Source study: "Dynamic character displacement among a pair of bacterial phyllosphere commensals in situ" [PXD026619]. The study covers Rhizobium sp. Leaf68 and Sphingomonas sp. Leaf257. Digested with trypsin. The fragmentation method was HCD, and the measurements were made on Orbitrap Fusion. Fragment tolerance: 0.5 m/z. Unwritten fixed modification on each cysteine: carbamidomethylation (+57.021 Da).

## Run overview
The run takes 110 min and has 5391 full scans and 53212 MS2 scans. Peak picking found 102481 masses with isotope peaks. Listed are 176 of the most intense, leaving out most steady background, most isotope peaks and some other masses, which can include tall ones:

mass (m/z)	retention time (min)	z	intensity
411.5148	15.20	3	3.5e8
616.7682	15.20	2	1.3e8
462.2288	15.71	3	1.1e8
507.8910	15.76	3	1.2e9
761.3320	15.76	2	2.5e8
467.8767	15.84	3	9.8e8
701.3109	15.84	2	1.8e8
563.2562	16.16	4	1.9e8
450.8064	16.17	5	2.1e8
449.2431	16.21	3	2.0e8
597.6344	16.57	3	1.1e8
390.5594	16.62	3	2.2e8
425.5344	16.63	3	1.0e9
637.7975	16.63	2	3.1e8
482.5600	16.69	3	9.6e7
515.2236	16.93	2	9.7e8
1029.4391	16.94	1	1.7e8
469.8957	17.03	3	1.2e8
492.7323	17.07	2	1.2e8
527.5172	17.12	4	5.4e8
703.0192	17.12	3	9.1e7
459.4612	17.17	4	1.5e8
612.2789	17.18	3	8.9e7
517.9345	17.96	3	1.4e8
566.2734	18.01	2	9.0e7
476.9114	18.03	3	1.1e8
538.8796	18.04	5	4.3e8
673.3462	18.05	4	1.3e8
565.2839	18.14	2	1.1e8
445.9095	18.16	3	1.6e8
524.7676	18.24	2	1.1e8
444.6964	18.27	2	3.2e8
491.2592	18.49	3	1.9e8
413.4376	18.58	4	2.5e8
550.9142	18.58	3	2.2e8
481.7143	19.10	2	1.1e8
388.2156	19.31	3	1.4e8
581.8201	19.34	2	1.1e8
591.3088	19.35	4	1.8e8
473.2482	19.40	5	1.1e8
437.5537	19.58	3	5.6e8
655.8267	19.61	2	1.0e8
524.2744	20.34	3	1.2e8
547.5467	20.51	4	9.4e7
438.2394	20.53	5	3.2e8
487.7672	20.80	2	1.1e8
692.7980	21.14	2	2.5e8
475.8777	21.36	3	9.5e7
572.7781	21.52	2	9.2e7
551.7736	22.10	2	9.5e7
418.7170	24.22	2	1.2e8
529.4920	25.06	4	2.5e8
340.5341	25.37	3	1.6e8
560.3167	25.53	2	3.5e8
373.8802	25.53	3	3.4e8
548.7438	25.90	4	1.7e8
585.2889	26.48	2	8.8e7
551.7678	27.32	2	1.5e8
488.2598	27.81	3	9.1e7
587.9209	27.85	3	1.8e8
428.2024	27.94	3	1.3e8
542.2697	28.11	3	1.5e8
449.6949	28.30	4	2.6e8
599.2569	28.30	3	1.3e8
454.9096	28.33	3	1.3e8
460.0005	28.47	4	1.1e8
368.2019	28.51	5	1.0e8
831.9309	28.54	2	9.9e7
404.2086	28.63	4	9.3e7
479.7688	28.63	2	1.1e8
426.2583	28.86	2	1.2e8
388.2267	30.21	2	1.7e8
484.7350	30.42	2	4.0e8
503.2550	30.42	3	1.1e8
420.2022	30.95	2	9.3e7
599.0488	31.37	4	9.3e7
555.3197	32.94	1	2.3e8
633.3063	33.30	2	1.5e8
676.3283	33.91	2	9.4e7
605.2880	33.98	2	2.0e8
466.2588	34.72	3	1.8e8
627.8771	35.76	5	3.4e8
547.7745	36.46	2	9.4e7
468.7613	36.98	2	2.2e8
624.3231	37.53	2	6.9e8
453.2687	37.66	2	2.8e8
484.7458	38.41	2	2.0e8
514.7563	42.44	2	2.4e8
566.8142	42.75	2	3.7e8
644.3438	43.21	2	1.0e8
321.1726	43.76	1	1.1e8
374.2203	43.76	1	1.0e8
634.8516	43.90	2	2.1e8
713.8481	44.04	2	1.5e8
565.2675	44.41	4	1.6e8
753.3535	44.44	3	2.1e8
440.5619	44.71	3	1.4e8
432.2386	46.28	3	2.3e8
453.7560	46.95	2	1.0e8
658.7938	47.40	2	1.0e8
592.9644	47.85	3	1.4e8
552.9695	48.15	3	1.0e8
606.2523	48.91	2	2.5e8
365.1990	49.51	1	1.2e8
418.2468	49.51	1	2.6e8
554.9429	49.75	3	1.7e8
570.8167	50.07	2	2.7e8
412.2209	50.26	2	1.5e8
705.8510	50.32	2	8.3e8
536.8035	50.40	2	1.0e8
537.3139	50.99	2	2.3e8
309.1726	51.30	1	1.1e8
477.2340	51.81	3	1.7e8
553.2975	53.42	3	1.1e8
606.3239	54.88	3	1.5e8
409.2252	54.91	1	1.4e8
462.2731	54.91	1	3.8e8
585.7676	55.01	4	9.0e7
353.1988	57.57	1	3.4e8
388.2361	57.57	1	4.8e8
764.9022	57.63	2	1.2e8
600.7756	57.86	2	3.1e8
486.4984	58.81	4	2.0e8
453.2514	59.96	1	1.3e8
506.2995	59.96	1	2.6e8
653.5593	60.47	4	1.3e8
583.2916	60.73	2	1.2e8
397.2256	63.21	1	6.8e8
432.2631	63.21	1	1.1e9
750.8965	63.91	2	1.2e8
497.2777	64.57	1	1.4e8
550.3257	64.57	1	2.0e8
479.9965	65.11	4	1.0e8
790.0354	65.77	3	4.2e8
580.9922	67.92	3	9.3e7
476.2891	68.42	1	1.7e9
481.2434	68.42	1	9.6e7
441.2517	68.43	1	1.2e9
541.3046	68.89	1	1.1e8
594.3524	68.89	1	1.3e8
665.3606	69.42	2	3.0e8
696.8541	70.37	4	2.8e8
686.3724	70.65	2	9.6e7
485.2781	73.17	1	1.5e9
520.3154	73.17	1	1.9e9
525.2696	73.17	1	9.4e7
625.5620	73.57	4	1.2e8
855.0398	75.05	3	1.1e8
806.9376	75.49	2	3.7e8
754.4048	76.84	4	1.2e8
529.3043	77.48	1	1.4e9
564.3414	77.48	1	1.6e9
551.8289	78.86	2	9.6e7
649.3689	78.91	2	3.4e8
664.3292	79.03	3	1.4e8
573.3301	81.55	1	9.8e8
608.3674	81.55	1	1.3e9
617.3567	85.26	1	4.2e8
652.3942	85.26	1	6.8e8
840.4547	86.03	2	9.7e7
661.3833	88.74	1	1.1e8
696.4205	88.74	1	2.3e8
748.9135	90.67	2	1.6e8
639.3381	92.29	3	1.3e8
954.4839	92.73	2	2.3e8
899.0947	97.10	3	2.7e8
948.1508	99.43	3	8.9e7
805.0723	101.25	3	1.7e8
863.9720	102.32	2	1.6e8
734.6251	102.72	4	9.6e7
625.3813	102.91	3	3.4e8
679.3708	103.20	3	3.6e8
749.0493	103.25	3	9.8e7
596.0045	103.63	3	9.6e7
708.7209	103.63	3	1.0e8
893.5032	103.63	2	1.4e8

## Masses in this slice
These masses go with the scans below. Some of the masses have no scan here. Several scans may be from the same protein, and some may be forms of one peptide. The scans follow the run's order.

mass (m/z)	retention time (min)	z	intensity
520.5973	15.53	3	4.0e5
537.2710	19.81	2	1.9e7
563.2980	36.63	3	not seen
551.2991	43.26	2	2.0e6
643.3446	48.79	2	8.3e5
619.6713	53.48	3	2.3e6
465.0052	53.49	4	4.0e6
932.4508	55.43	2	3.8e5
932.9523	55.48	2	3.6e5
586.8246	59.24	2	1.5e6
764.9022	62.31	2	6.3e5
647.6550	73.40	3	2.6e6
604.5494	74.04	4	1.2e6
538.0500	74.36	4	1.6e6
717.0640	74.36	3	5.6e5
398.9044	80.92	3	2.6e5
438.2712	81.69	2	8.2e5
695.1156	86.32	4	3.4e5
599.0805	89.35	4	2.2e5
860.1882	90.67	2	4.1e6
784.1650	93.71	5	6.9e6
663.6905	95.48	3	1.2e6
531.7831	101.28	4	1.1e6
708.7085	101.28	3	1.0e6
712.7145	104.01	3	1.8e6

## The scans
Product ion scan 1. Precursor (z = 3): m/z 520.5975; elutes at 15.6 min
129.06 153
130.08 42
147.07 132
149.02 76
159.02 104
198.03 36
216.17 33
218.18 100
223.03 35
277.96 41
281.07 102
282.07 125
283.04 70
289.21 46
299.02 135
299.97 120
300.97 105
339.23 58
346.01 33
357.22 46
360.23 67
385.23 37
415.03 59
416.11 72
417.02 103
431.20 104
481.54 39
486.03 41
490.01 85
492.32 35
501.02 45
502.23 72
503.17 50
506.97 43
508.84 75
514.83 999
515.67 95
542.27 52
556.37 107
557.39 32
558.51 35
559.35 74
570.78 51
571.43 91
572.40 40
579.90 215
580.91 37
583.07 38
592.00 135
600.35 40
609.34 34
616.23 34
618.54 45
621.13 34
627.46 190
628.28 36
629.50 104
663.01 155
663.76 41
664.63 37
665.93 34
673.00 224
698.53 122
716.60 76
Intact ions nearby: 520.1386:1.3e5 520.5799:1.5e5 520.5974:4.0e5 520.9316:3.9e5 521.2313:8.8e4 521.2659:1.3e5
Fragment assignments:
* 129.06 = y1-H2O
* 147.07 = y1
* 218.18 = y2
* 289.21 = y3
* 360.23 = y4
* 431.20 = y5
* 514.83 = precursor-H2O^3
* 556.37 = b10-H2O^2
* 559.35 = y6
* 579.90 = y11^2
* 592.00 = b11-H2O^2
* 627.46 = b12-H2O^2
* 629.50 = y12^2
* 663.01 = b13-H2O^2
* 673.00 = y13^2
* 698.53 = b14-H2O^2
Potential peptides:
1. QSSVEREGQQAAAAK (firm)
From: 5-aminolevulinate synthase (NS319_00525, A0A147I910, Sphingomonas sanguinis)

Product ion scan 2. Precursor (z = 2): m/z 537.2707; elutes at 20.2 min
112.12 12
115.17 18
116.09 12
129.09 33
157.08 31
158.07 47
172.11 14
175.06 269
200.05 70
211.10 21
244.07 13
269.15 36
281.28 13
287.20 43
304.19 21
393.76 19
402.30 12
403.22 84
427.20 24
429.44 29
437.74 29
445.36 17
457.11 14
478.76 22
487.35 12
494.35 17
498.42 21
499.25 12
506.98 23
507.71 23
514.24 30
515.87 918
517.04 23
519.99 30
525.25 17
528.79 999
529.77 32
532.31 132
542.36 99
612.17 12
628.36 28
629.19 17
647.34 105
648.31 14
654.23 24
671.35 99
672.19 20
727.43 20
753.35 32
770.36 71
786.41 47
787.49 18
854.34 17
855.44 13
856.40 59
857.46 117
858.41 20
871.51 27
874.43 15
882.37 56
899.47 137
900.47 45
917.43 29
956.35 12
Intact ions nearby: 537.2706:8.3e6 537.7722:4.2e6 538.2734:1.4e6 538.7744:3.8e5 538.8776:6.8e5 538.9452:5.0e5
Fragment assignments:
* 157.08 = y1-H2O
* 158.07 = y1-NH3
* 175.06 = y1
* 200.05 = b2
* 403.22 = y3
* 427.20 = b4
* 437.74 = y7^2
* 647.34 = y5
* 648.31 = y5+i
* 654.23 = b6-NH3
* 671.35 = b6
* 672.19 = b6+i
* 856.40 = y7-H2O
* 857.46 = y7-NH3
* 858.41 = y7-NH3+i
* 871.51 = a8
* 882.37 = b8-NH3
* 899.47 = b8
* 900.47 = b8+i
Potential peptides:
1. QAAREDDLR (fair)
2. QAARDEDLR (speculative)
From: Universal stress protein (E0H31_22960, A0A8G2IWL1, Rhizobium leguminosarum), if the peptide is right

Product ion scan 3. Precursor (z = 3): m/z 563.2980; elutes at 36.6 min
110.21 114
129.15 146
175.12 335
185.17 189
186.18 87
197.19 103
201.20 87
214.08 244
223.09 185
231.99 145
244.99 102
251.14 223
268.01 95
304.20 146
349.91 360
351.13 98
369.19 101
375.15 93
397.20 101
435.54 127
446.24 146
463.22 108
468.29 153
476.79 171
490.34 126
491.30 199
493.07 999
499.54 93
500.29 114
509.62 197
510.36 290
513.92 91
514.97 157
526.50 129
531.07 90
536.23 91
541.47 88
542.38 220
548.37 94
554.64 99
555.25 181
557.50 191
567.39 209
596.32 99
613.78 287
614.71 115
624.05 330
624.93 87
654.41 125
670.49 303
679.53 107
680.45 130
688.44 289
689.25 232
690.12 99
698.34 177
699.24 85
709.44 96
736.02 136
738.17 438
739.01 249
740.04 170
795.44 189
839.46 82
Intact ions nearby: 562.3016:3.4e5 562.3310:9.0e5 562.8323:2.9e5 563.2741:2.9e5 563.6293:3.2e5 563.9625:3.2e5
Fragment assignments: nothing assigned
Potential peptides: no confident match

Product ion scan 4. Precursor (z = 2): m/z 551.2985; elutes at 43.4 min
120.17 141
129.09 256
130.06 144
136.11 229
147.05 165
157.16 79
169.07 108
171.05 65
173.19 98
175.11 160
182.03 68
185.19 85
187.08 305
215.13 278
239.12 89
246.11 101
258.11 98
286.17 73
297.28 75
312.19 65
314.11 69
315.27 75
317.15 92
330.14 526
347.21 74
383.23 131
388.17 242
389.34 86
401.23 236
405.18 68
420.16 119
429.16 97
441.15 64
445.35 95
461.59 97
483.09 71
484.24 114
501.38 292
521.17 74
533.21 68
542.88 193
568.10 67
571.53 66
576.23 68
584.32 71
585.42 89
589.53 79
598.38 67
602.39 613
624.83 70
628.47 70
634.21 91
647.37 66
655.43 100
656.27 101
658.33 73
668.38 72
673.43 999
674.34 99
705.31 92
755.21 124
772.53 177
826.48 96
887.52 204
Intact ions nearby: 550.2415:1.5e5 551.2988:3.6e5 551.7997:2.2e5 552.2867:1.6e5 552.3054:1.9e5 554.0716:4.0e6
Fragment assignments:
* 157.16 = y1-H2O
* 175.11 = y1
* 187.08 = a2
* 215.13 = b2
* 246.11 = y2
* 312.19 = b3-H2O
* 317.15 = y3
* 330.14 = b3
* 388.17 = y4
* 389.34 = y4+i
* 401.23 = a4
* 429.16 = b4
* 501.38 = y5
* 602.39 = y6
* 655.43 = y7-H2O
* 673.43 = y7
* 674.34 = y7+i
* 772.53 = y8
* 887.52 = y9
Potential peptides:
1. VDDVATLAAAR (firm)
From: CoA ester lyase (HKX05_09315, A0A7Y7QT83, Sphingomonas sanguinis)

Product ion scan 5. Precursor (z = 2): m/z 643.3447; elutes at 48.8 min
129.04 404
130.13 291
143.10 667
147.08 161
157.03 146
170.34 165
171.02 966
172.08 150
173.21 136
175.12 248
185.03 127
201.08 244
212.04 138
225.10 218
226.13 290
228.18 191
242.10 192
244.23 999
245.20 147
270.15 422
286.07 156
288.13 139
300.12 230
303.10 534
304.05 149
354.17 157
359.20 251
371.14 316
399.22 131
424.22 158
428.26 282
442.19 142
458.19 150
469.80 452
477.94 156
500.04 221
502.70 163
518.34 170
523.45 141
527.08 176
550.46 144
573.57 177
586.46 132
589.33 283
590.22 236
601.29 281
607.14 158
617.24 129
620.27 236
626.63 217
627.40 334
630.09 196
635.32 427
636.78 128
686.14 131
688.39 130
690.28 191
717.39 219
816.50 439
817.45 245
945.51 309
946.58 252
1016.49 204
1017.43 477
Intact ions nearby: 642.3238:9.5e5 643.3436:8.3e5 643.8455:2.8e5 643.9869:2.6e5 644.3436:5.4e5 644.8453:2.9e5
Fragment assignments:
* 129.04 = y1-H2O
* 143.10 = a2
* 147.08 = y1
* 171.02 = b2
* 226.13 = y2-H2O
* 244.23 = y2
* 270.15 = b3
* 359.20 = y3
* 442.19 = a5
* 458.19 = y4
* 589.33 = y5
* 635.32 = precursor-NH3^2
* 688.39 = y6
* 816.50 = y8
* 817.45 = y8+i
* 945.51 = y9
* 1016.49 = y10
Potential peptides:
1. VAVAEGAVMVDPK (firm)
From: FecR domain-containing protein (N4G62_06830, A0ABU5LP85, Sphingomonas sanguinis)

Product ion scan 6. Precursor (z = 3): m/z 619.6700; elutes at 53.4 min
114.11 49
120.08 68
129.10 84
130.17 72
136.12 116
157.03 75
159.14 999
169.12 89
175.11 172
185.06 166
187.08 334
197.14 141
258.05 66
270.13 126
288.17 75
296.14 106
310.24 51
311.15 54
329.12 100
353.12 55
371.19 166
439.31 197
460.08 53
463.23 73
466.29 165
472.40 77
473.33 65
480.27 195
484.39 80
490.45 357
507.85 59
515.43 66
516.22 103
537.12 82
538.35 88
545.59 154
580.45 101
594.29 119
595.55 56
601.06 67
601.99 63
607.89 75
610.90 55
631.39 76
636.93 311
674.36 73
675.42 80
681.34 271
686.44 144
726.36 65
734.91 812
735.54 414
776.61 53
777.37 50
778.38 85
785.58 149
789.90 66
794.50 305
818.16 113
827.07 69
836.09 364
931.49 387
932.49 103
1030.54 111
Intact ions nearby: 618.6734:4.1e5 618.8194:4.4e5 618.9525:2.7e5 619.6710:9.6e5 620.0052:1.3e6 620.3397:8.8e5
Fragment assignments:
* 157.03 = y1-H2O
* 159.14 = a2
* 169.12 = b2-H2O
* 175.11 = y1
* 187.08 = b2
* 270.13 = b3-H2O
* 288.17 = b3
* 371.19 = b4-H2O
* 463.23 = y4-NH3
* 466.29 = y8^2
* 480.27 = y4
* 490.45 = y13^3
* 516.22 = y9^2
* 580.45 = y10^2
* 594.29 = y5
* 636.93 = y11^2
* 681.34 = y6
* 686.44 = y12^2
* 734.91 = y13^2
* 785.58 = y14^2
* 794.50 = y7
* 827.07 = y15-H2O^2
* 836.09 = y15^2
* 931.49 = y8
* 932.49 = y8+i
* 1030.54 = y9
Potential peptides:
1. SVTTPVIEVHLSNPHAR (firm)
From: 3-dehydroquinate dehydratase (aroQ, A0ABU5LSM5, Sphingomonas sanguinis)

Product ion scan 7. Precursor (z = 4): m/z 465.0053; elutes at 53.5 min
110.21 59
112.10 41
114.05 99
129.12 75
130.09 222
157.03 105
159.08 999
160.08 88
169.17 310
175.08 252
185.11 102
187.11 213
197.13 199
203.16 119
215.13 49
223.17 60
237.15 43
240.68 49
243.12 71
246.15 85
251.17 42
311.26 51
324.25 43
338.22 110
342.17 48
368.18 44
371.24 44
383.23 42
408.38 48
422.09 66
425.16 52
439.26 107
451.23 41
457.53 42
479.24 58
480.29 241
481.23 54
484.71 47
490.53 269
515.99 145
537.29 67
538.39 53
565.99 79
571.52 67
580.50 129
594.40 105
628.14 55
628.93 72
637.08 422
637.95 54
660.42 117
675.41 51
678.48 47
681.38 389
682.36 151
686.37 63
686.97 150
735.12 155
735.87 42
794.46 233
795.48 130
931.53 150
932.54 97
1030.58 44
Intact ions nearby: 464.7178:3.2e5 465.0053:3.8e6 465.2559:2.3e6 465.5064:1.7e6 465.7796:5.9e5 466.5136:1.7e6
The same neutral mass as scan 6, at another charge and at about the same time. Shared peaks include that scan's y8, y9, y9^2, y10^2, y11^2, y12^2, y13^2 and y13^3.
Fragment assignments:
* 110.21 = immonium H
* 159.08 = a2
* 169.17 = b2-H2O
* 175.08 = y1
* 187.11 = b2
* 240.68 = y4^2
* 246.15 = y2
* 371.24 = b4-H2O
* 383.23 = y3
* 480.29 = y4
* 481.23 = y4+i
* 490.53 = y13^3
* 515.99 = y9^2
* 580.50 = y10^2
* 594.40 = y5
* 637.08 = y11^2
* 681.38 = y6
* 682.36 = y6+i
* 686.37 = y12^2
* 735.12 = y13^2
* 794.46 = y7
* 795.48 = y7+i
* 931.53 = y8
* 932.54 = y8+i
* 1030.58 = y9
Potential peptides:
1. SVTTPVIEVHLSNPHAR (firm)
From: 3-dehydroquinate dehydratase (aroQ, A0ABU5LSM5, Sphingomonas sanguinis)

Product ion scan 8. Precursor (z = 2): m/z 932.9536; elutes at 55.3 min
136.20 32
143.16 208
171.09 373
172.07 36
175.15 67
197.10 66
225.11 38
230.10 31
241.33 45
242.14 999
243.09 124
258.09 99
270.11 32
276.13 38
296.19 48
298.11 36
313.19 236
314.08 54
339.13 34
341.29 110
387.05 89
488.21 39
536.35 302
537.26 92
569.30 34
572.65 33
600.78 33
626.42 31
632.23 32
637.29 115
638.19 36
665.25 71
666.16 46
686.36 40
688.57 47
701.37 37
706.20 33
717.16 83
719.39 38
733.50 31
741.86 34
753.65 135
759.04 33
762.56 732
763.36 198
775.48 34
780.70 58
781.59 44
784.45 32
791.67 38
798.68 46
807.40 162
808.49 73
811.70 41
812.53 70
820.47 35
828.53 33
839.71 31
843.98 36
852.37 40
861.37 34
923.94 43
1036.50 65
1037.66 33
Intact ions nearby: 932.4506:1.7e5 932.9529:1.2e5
Fragment assignments:
* 136.20 = immonium Y
* 143.16 = a2
* 171.09 = b2
* 175.15 = y1
* 242.14 = b3
* 258.09 = y2-H2O
* 276.13 = y2
* 313.19 = a4
* 341.29 = b4
* 536.35 = y4
* 537.26 = y4+i
* 569.30 = y11^2
* 637.29 = y5
* 638.19 = y5+i
* 762.56 = y14^2
* 807.40 = y7
* 808.49 = y7+i
* 828.53 = b8
* 1036.50 = y10
* 1037.66 = y10+i
Potential peptides:
1. AVAVPCETGGDGLTPYTR isolated at M+1 (firm)
From: Tryptophan 7-halogenase (HKX05_01855, A0A7Y7UQ75, Sphingomonas sanguinis)

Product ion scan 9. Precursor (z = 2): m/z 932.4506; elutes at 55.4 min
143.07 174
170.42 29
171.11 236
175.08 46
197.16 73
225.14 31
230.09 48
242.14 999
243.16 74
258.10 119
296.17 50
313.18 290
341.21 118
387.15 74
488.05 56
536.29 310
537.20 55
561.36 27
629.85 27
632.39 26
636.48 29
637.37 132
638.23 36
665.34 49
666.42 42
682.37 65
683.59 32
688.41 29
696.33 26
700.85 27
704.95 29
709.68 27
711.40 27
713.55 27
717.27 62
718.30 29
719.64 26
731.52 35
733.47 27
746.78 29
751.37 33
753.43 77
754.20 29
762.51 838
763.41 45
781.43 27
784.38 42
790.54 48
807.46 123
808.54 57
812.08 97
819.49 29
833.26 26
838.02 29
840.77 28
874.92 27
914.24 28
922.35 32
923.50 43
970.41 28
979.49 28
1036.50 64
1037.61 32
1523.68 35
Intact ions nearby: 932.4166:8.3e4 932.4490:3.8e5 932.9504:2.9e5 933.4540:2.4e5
Fragment assignments:
* 143.07 = a2
* 171.11 = b2
* 175.08 = y1
* 225.14 = b3-NH3
* 242.14 = b3
* 258.10 = y2-H2O
* 313.18 = a4
* 341.21 = b4
* 536.29 = y4
* 537.20 = y4+i
* 637.37 = y5
* 638.23 = y5+i
* 733.47 = y6-NH3
* 762.51 = y14^2
* 807.46 = y7
* 808.54 = y7+i
* 812.08 = y15^2
* 922.35 = y8
* 923.50 = precursor-H2O^2
* 979.49 = y9
* 1036.50 = y10
* 1037.61 = y10+i
* 1523.68 = y14
Potential peptides:
1. AVAVPCETGGDGLTPYTR (firm)
From: Tryptophan 7-halogenase (HKX05_01855, A0A7Y7UQ75, Sphingomonas sanguinis)

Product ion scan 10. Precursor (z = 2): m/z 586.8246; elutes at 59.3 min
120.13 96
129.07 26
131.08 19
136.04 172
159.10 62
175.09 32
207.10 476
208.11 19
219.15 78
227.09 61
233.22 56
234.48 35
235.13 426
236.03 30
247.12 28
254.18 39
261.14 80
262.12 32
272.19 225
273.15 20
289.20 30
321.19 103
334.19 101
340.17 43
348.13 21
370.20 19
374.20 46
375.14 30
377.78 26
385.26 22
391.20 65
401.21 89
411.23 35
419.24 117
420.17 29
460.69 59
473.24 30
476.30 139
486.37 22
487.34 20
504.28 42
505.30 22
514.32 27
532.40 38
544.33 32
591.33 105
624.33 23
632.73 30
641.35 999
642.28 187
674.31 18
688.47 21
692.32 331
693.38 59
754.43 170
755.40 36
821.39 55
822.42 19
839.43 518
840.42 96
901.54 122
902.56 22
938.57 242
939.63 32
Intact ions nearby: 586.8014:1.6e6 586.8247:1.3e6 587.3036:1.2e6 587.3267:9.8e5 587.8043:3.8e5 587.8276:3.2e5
Fragment assignments:
* 120.13 = immonium F
* 131.08 = a2
* 159.10 = b2
* 175.09 = y1
* 272.19 = y2 or b3
* 321.19 = y6^2
* 377.78 = y7^2
* 391.20 = a4
* 401.21 = b4-H2O
* 419.24 = b4
* 420.17 = b4+i
* 473.24 = y4
* 514.32 = b5-H2O
* 532.40 = b5
* 544.33 = y5
* 624.33 = y6-NH3
* 641.35 = y6
* 642.28 = y6+i
* 754.43 = y7
* 755.40 = y7+i
* 901.54 = y8 or b9
Potential peptides:
1. SALFLPASNPR (firm)
From: CoA ester lyase (HKX05_09315, A0A7Y7QT83, Sphingomonas sanguinis)

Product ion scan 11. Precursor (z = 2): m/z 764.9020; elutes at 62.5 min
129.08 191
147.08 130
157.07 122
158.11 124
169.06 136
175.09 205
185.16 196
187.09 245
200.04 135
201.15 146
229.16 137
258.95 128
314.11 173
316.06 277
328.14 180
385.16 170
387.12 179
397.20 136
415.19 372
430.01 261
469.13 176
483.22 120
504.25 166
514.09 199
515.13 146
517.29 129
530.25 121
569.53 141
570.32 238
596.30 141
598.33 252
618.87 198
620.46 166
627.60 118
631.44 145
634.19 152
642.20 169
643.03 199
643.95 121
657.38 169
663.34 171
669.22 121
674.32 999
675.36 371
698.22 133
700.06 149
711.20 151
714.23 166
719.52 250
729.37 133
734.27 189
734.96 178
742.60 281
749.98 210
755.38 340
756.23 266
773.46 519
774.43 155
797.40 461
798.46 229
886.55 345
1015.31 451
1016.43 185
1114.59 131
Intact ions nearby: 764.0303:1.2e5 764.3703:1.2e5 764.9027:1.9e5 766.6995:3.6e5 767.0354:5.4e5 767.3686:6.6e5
Fragment assignments: nothing assigned
Potential peptides: not identified

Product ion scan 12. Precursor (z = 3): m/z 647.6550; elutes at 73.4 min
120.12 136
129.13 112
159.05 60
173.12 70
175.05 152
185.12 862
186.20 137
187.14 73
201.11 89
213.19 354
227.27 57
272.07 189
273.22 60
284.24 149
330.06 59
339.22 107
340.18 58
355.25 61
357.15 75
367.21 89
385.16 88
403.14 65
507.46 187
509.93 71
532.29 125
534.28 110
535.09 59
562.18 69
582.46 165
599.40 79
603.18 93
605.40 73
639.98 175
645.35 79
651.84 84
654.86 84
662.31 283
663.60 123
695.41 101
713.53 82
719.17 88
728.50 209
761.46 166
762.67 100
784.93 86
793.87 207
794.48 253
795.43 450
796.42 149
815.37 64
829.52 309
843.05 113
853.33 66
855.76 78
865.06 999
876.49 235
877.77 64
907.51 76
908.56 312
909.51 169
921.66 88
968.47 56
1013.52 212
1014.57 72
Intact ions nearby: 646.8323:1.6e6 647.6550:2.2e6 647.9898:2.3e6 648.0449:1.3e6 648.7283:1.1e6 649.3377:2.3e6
Fragment assignments:
* 175.05 = y1
* 185.12 = a2
* 213.19 = b2
* 284.24 = b3
* 355.25 = b4
* 507.46 = y11^2
* 534.28 = y6
* 599.40 = y13^2
* 605.40 = y7
* 645.35 = y8-NH3
* 654.86 = y14-H2O^2
* 662.31 = y8
* 695.41 = b14-H2O^2
* 728.50 = y15^2
* 761.46 = y9
* 784.93 = y16-H2O^2
* 793.87 = y16^2
* 815.37 = b8
* 829.52 = y17^2
* 865.06 = y18^2
* 876.49 = y10
* 921.66 = y19^2
* 1013.52 = y11
* 1014.57 = y11+i
Potential peptides:
1. VIAAMEEALHDVGAGSGGTR (firm)
From: 5-aminolevulinate synthase (NS319_00525, A0A147I910, Sphingomonas sanguinis)

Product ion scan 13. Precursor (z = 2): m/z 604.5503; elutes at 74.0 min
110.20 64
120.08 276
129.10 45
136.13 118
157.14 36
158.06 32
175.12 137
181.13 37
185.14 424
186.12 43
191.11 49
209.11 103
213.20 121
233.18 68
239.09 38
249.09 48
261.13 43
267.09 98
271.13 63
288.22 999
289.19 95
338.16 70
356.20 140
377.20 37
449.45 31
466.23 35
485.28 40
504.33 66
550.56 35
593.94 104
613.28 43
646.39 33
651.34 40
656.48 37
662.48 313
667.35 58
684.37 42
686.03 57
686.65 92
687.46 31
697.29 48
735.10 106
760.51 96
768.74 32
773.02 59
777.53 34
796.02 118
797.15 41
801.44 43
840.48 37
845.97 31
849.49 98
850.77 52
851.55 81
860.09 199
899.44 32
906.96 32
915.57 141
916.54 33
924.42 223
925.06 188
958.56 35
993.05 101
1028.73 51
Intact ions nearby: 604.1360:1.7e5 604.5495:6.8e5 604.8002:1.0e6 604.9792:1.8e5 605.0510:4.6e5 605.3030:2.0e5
Fragment assignments: nothing assigned
Potential peptides: none found

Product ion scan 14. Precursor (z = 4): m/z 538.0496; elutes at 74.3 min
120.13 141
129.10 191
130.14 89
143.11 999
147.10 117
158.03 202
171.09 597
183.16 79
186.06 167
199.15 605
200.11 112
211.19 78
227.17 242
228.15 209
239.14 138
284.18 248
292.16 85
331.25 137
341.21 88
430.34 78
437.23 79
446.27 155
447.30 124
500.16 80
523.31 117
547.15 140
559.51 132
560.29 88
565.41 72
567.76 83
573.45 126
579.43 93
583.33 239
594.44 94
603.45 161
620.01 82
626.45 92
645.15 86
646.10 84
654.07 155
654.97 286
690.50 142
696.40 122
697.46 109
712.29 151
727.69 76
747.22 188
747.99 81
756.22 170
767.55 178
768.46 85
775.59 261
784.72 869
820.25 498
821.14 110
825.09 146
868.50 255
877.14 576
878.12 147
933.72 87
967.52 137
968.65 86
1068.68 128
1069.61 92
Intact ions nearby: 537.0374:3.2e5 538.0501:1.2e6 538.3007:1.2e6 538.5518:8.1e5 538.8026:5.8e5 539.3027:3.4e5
Fragment assignments:
* 120.13 = immonium F
* 129.10 = y1-H2O
* 143.11 = a2
* 147.10 = y1
* 171.09 = b2
* 199.15 = b4^2
* 284.18 = b3
* 292.16 = y5^2 or b6^2
* 331.25 = y3
* 430.34 = y12-H2O^3
* 446.27 = y4
* 583.33 = y5
* 603.45 = y11^2
* 626.45 = b13-H2O^2
* 654.07 = y12^2
* 696.40 = y6 or b8
* 756.22 = y14^2
* 767.55 = y7
* 768.46 = y7+i
* 784.72 = y15^2
* 820.25 = y16^2
* 877.14 = y17^2
* 933.72 = y18^2
* 967.52 = y9
* 968.65 = y9+i
* 1068.68 = y10
* 1069.61 = y10+i
Potential peptides:
1. AVLLNAGGFTHTSIAIHDAIK (firm)
From: 3-dehydroquinate dehydratase (aroQ, A0ABU5LSM5, Sphingomonas sanguinis)

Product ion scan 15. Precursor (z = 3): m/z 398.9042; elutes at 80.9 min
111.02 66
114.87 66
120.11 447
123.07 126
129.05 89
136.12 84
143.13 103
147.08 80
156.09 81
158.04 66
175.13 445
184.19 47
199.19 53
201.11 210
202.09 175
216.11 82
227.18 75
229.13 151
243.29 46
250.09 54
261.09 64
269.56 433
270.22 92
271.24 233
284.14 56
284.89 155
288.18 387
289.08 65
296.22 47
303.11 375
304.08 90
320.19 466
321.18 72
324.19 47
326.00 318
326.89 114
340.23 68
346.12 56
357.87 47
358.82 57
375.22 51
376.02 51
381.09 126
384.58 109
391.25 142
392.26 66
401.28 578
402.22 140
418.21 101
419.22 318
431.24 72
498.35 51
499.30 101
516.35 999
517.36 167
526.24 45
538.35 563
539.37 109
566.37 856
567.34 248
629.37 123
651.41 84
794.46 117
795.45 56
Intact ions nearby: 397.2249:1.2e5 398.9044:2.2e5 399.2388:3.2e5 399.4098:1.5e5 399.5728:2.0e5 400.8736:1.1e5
Fragment assignments:
* 120.11 = immonium F
* 136.12 = immonium Y
* 175.13 = y1
* 270.22 = y2-H2O
* 288.18 = y2
* 303.11 = b2-NH3
* 320.19 = b2
* 340.23 = b5^2
* 391.25 = a3
* 401.28 = y3
* 419.22 = b3
* 498.35 = y4-H2O
* 499.30 = y4-NH3
* 516.35 = y4 or y8^2
* 566.37 = b4
* 567.34 = b4+i
* 629.37 = y5
* 794.46 = b6
* 795.45 = b6+i
Potential peptides:
1. YRVFIDILR (firm)
From: 5-aminolevulinate synthase (NS319_00525, A0A147I910, Sphingomonas sanguinis)

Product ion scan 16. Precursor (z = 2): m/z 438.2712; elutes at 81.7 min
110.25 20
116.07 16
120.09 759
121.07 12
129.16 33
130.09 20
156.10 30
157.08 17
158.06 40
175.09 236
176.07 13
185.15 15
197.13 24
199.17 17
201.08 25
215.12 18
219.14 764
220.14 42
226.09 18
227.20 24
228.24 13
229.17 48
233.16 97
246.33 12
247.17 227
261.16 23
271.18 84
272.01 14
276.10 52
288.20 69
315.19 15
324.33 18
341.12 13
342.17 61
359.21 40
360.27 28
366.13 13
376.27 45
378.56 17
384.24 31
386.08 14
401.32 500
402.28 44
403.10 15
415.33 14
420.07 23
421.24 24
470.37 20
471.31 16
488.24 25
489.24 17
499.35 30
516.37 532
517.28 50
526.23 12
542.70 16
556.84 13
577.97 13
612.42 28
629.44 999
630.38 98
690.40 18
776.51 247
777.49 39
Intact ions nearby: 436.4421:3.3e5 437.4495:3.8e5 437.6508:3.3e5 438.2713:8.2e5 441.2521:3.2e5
Relative to scan 15, this peptide measures about 319.16 Da lighter. Shared peaks include scan 15's y1, y2, y3 and y5. Shifted by that mass: that scan's b4 to 247.17 (b2 here).
Fragment assignments:
* 120.09 = immonium F
* 158.06 = y1-NH3
* 175.09 = y1
* 219.14 = a2
* 229.17 = b2-H2O
* 247.17 = b2
* 271.18 = y2-NH3
* 288.20 = y2
* 342.17 = b3-H2O
* 360.27 = b3
* 384.24 = y3-NH3
* 401.32 = y3
* 402.28 = y3+i
* 499.35 = y4-NH3
* 516.37 = y4
* 517.28 = y4+i
* 612.42 = y5-NH3
* 629.44 = y5
* 630.38 = y5+i
* 776.51 = y6
* 777.49 = y6+i
Potential peptides:
1. VFIDILR (firm)
From: 5-aminolevulinate synthase (NS319_00525, A0A147I910, Sphingomonas sanguinis)

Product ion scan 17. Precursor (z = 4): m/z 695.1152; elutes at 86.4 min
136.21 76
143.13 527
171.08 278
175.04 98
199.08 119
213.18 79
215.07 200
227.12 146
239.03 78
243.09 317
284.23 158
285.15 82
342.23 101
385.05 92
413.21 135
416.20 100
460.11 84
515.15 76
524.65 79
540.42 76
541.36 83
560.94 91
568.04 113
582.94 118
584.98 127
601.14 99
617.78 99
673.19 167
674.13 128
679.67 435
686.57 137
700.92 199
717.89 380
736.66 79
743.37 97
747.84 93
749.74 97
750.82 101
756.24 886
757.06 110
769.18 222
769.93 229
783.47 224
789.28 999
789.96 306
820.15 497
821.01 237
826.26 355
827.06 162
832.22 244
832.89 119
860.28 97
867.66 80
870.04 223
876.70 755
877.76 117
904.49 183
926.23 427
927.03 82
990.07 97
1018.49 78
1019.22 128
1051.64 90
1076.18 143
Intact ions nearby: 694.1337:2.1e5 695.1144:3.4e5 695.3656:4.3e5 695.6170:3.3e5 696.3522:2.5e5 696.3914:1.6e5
Fragment assignments:
* 143.13 = a2
* 171.08 = b2
* 175.04 = y1
* 284.23 = b3
* 413.21 = b4
* 540.42 = y5-H2O
* 584.98 = y17^3
* 617.78 = y18^3
* 679.67 = y20^3
* 686.57 = y7
* 700.92 = y14^2
* 717.89 = y21^3
* 756.24 = y22^3
* 789.28 = b15^2 or y23^3
* 820.15 = y16^2
* 832.22 = y24^3
* 867.66 = y17-H2O^2
* 870.04 = y25^3
* 876.70 = y17^2
* 926.23 = y18^2
* 990.07 = y19^2
* 1018.49 = y20^2
* 1076.18 = y21^2
Potential peptides:
1. AVLEVDDGQVLTHAELAQAMGAAVGRR (firm)
From: Epimerase (NS258_17035, A0A147J504, Sphingomonas sanguinis)

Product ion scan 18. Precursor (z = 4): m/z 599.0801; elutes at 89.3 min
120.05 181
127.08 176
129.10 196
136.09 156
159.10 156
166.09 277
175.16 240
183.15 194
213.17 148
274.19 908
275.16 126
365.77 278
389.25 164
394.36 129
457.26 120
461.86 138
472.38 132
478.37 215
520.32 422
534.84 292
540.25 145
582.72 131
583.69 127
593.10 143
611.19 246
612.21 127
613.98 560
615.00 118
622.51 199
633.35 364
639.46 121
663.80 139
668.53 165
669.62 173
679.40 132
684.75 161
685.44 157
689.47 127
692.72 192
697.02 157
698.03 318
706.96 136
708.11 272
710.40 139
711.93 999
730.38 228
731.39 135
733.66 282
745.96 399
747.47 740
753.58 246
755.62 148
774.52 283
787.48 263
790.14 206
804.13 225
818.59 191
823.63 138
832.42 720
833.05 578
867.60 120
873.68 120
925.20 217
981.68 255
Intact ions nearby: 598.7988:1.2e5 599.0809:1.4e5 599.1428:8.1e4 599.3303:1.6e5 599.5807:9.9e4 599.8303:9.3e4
Fragment assignments:
* 159.10 = b2
* 175.16 = y1
* 274.19 = y2
* 365.77 = y6^2
* 389.25 = y3
* 394.36 = y7^2
* 478.37 = b9^2
* 520.32 = y4
* 613.98 = b11^2
* 633.35 = y5
* 698.03 = b13^2
* 730.38 = y6
* 731.39 = y6+i
* 745.96 = y20^3
* 747.47 = b14^2
* 787.48 = y7
* 804.13 = b15^2
* 823.63 = b16-H2O^2
* 832.42 = b16^2
Potential peptides:
1. GTIDLEAVRRDPAVLGPLMDVR (firm)
From: FecR domain-containing protein (N4G62_06830, A0ABU5LP85, Sphingomonas sanguinis)

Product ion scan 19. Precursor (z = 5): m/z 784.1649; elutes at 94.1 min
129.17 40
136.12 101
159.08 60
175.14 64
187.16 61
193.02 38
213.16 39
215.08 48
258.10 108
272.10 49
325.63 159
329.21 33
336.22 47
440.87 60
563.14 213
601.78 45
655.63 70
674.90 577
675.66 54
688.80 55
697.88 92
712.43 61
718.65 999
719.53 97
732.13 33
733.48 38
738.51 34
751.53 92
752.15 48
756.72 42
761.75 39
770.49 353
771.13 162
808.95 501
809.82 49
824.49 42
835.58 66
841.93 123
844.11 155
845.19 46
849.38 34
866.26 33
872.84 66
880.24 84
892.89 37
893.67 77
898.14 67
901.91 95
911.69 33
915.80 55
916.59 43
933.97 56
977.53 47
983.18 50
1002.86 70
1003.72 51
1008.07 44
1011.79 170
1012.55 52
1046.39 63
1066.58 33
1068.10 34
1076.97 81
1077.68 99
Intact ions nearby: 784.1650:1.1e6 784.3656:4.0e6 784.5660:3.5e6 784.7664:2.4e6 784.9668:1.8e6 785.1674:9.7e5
Fragment assignments: nothing assigned
Potential peptides: unassigned

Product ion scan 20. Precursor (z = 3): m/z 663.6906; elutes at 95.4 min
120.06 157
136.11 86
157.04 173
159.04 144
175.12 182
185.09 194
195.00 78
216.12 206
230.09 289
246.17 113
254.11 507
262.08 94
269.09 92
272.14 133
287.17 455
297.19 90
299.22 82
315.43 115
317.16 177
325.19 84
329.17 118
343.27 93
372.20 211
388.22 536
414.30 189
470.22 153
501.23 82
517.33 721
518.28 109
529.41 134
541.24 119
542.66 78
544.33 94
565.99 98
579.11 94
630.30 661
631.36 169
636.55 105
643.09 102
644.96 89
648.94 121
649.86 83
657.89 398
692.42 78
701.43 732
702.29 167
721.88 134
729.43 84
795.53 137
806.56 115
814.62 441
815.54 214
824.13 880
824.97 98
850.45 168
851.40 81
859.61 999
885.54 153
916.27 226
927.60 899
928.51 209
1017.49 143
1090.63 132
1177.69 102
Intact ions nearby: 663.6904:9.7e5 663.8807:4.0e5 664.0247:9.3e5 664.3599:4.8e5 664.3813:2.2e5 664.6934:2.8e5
Fragment assignments:
* 120.06 = immonium F
* 136.11 = immonium Y
* 159.04 = b2
* 175.12 = y1
* 195.00 = y4^2
* 246.17 = y2
* 254.11 = b3-H2O
* 272.14 = b3
* 299.22 = y3-H2O
* 317.16 = y3
* 325.19 = b4-H2O
* 343.27 = b4
* 372.20 = a5
* 388.22 = y4
* 517.33 = y5
* 518.28 = y5+i
* 630.30 = y6
* 631.36 = y6+i
* 644.96 = b13^2 or y19^3
* 701.43 = y7
* 702.29 = y7+i
* 721.88 = y14^2
* 795.53 = y15^2
* 814.62 = y8
* 815.54 = y8+i
* 824.13 = y16^2
* 859.61 = y17^2
* 916.27 = y18^2
* 927.60 = y9
* 928.51 = y9+i
* 1090.63 = y10
* 1177.69 = y11
Potential peptides:
1. GTIAGFGAHSYLLALEAAAR (firm)
From: 3-dehydroquinate dehydratase (aroQ, A0ABU5LSM5, Sphingomonas sanguinis)

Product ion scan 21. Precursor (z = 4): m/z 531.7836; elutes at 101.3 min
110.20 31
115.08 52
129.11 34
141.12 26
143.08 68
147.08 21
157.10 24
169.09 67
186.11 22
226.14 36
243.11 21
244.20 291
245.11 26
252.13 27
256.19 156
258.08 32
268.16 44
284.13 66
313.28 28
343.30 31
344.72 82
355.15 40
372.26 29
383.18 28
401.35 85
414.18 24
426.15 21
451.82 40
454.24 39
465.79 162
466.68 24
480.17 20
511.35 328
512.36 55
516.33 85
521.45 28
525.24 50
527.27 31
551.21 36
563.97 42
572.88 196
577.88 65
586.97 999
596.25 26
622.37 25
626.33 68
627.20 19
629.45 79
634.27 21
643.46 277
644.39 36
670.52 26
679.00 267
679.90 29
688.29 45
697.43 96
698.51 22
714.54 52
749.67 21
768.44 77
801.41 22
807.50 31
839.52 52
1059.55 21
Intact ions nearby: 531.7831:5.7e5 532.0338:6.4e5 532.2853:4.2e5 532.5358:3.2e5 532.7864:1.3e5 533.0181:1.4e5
Fragment assignments:
* 129.11 = y1-H2O
* 147.08 = y1
* 226.14 = y2-H2O
* 244.20 = y2
* 252.13 = b2
* 256.19 = y5^2
* 343.30 = y3
* 344.72 = b6^2
* 401.35 = b7^2
* 465.79 = b8^2
* 480.17 = b4
* 511.35 = y5
* 512.36 = y5+i
* 551.21 = b5
* 586.97 = b10^2
* 626.33 = y6
* 627.20 = y6+i
* 643.46 = b11^2
* 679.00 = b12^2
* 688.29 = b6
* 697.43 = y7
* 698.51 = y7+i
* 714.54 = b13^2
* 768.44 = y8
* 801.41 = b7
* 807.50 = b15^2
* 839.52 = y9
* 1059.55 = b9
Potential peptides:
1. HNDLAHLEELLAAADPAVPK (firm)
From: 5-aminolevulinate synthase (NS319_00525, A0A147I910, Sphingomonas sanguinis)

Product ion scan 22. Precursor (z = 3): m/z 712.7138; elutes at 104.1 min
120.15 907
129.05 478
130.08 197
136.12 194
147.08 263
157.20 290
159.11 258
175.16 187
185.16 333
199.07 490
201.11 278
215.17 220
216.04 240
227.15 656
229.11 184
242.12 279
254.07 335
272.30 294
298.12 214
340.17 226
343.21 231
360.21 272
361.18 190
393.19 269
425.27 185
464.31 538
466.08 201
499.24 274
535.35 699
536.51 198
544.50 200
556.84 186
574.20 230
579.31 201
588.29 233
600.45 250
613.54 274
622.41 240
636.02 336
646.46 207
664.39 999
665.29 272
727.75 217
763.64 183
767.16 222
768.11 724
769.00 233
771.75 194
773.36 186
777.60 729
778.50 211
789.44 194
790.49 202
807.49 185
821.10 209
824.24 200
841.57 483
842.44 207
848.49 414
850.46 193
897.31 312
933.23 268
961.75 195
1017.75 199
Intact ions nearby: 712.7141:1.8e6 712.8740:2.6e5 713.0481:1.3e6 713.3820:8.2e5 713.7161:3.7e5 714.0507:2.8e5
Against scan 20, this peptide measures about 147.07 Da heavier. Recurring here: scan 20's b2, b3 and b4. Moved by the same mass: scan 20's y2 to 393.19 (y3 here), y3 to 464.31 (y4 here), y4 to 535.35 (y5 here), y5 to 664.39 (y6 here), y6 to 777.60 (y7 here).
Fragment assignments:
* 120.15 = immonium F
* 136.12 = immonium Y
* 159.11 = b2
* 272.30 = b3
* 343.21 = b4
* 393.19 = y3
* 464.31 = y4
* 535.35 = y5
* 536.51 = y5+i
* 588.29 = b12^2
* 636.02 = b13-H2O^2
* 664.39 = y6
* 665.29 = y6+i
* 767.16 = y14^2
* 777.60 = y7
* 778.50 = y7+i
* 848.49 = y8
* 897.31 = y17^2
* 933.23 = y18^2
Potential peptides:
1. GTIAGFGAHSYLLALEAAARF (firm)
From: 3-dehydroquinate dehydratase (aroQ, A0ABU5LSM5, Sphingomonas sanguinis)

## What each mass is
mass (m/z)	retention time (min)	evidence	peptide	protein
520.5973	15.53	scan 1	QSSVEREGQQAAAAK	5-aminolevulinate synthase (A0A147I910)
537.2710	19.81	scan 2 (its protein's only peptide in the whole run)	QAAREDDLR (uncertain)	Universal stress protein (A0A8G2IWL1), if the peptide is right (rests on one peptide)
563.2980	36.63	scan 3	unknown	-
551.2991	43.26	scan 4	VDDVATLAAAR	CoA ester lyase (A0A7Y7QT83)
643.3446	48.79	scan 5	VAVAEGAVMVDPK	FecR domain-containing protein (A0ABU5LP85)
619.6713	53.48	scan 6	SVTTPVIEVHLSNPHAR	aroQ
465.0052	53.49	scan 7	SVTTPVIEVHLSNPHAR	aroQ
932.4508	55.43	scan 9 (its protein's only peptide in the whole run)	AVAVPCETGGDGLTPYTR	Tryptophan 7-halogenase (A0A7Y7UQ75) (rests on one peptide)
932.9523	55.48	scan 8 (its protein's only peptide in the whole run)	AVAVPCETGGDGLTPYTR isolated at M+1	Tryptophan 7-halogenase (A0A7Y7UQ75) (rests on one peptide)
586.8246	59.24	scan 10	SALFLPASNPR	CoA ester lyase (A0A7Y7QT83)
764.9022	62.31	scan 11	unknown	-
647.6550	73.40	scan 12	VIAAMEEALHDVGAGSGGTR	5-aminolevulinate synthase (A0A147I910)
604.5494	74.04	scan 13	unknown	-
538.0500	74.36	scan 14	AVLLNAGGFTHTSIAIHDAIK	aroQ
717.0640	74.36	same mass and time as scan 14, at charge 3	AVLLNAGGFTHTSIAIHDAIK	aroQ
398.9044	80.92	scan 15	YRVFIDILR	5-aminolevulinate synthase (A0A147I910)
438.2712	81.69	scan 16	VFIDILR	5-aminolevulinate synthase (A0A147I910)
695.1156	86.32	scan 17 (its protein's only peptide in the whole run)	AVLEVDDGQVLTHAELAQAMGAAVGRR	Epimerase (A0A147J504) (rests on one peptide)
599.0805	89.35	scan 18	GTIDLEAVRRDPAVLGPLMDVR	FecR domain-containing protein (A0ABU5LP85)
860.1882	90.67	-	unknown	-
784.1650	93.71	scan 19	unknown	-
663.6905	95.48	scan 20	GTIAGFGAHSYLLALEAAAR	aroQ
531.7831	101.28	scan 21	HNDLAHLEELLAAADPAVPK	5-aminolevulinate synthase (A0A147I910)
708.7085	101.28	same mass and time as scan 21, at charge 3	HNDLAHLEELLAAADPAVPK	5-aminolevulinate synthase (A0A147I910)
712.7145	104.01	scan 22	GTIAGFGAHSYLLALEAAARF	aroQ

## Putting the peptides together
- Scans 1, 12, 15, 16 and 21: 5 peptides of 5-aminolevulinate synthase (NS319_00525, A0A147I910, Sphingomonas sanguinis). These scans cover residues 29-37, 74-93, 170-189 and 306-320 of its 413 residues.
- Scans 4 and 10: 2 peptides of CoA ester lyase (HKX05_09315, A0A7Y7QT83, Sphingomonas sanguinis). These scans cover residues 5-15 and 94-104 of its 277 residues.
- Scans 5 and 18: 2 peptides of FecR domain-containing protein (N4G62_06830, A0ABU5LP85, Sphingomonas sanguinis). These scans cover residues 196-208 and 280-301 of its 315 residues.
- Scans 6, 7, 14, 20 and 22: 4 peptides of 3-dehydroquinate dehydratase (aroQ, A0ABU5LSM5, Sphingomonas sanguinis). These scans cover residues 72-109 and 124-144 of its 144 residues.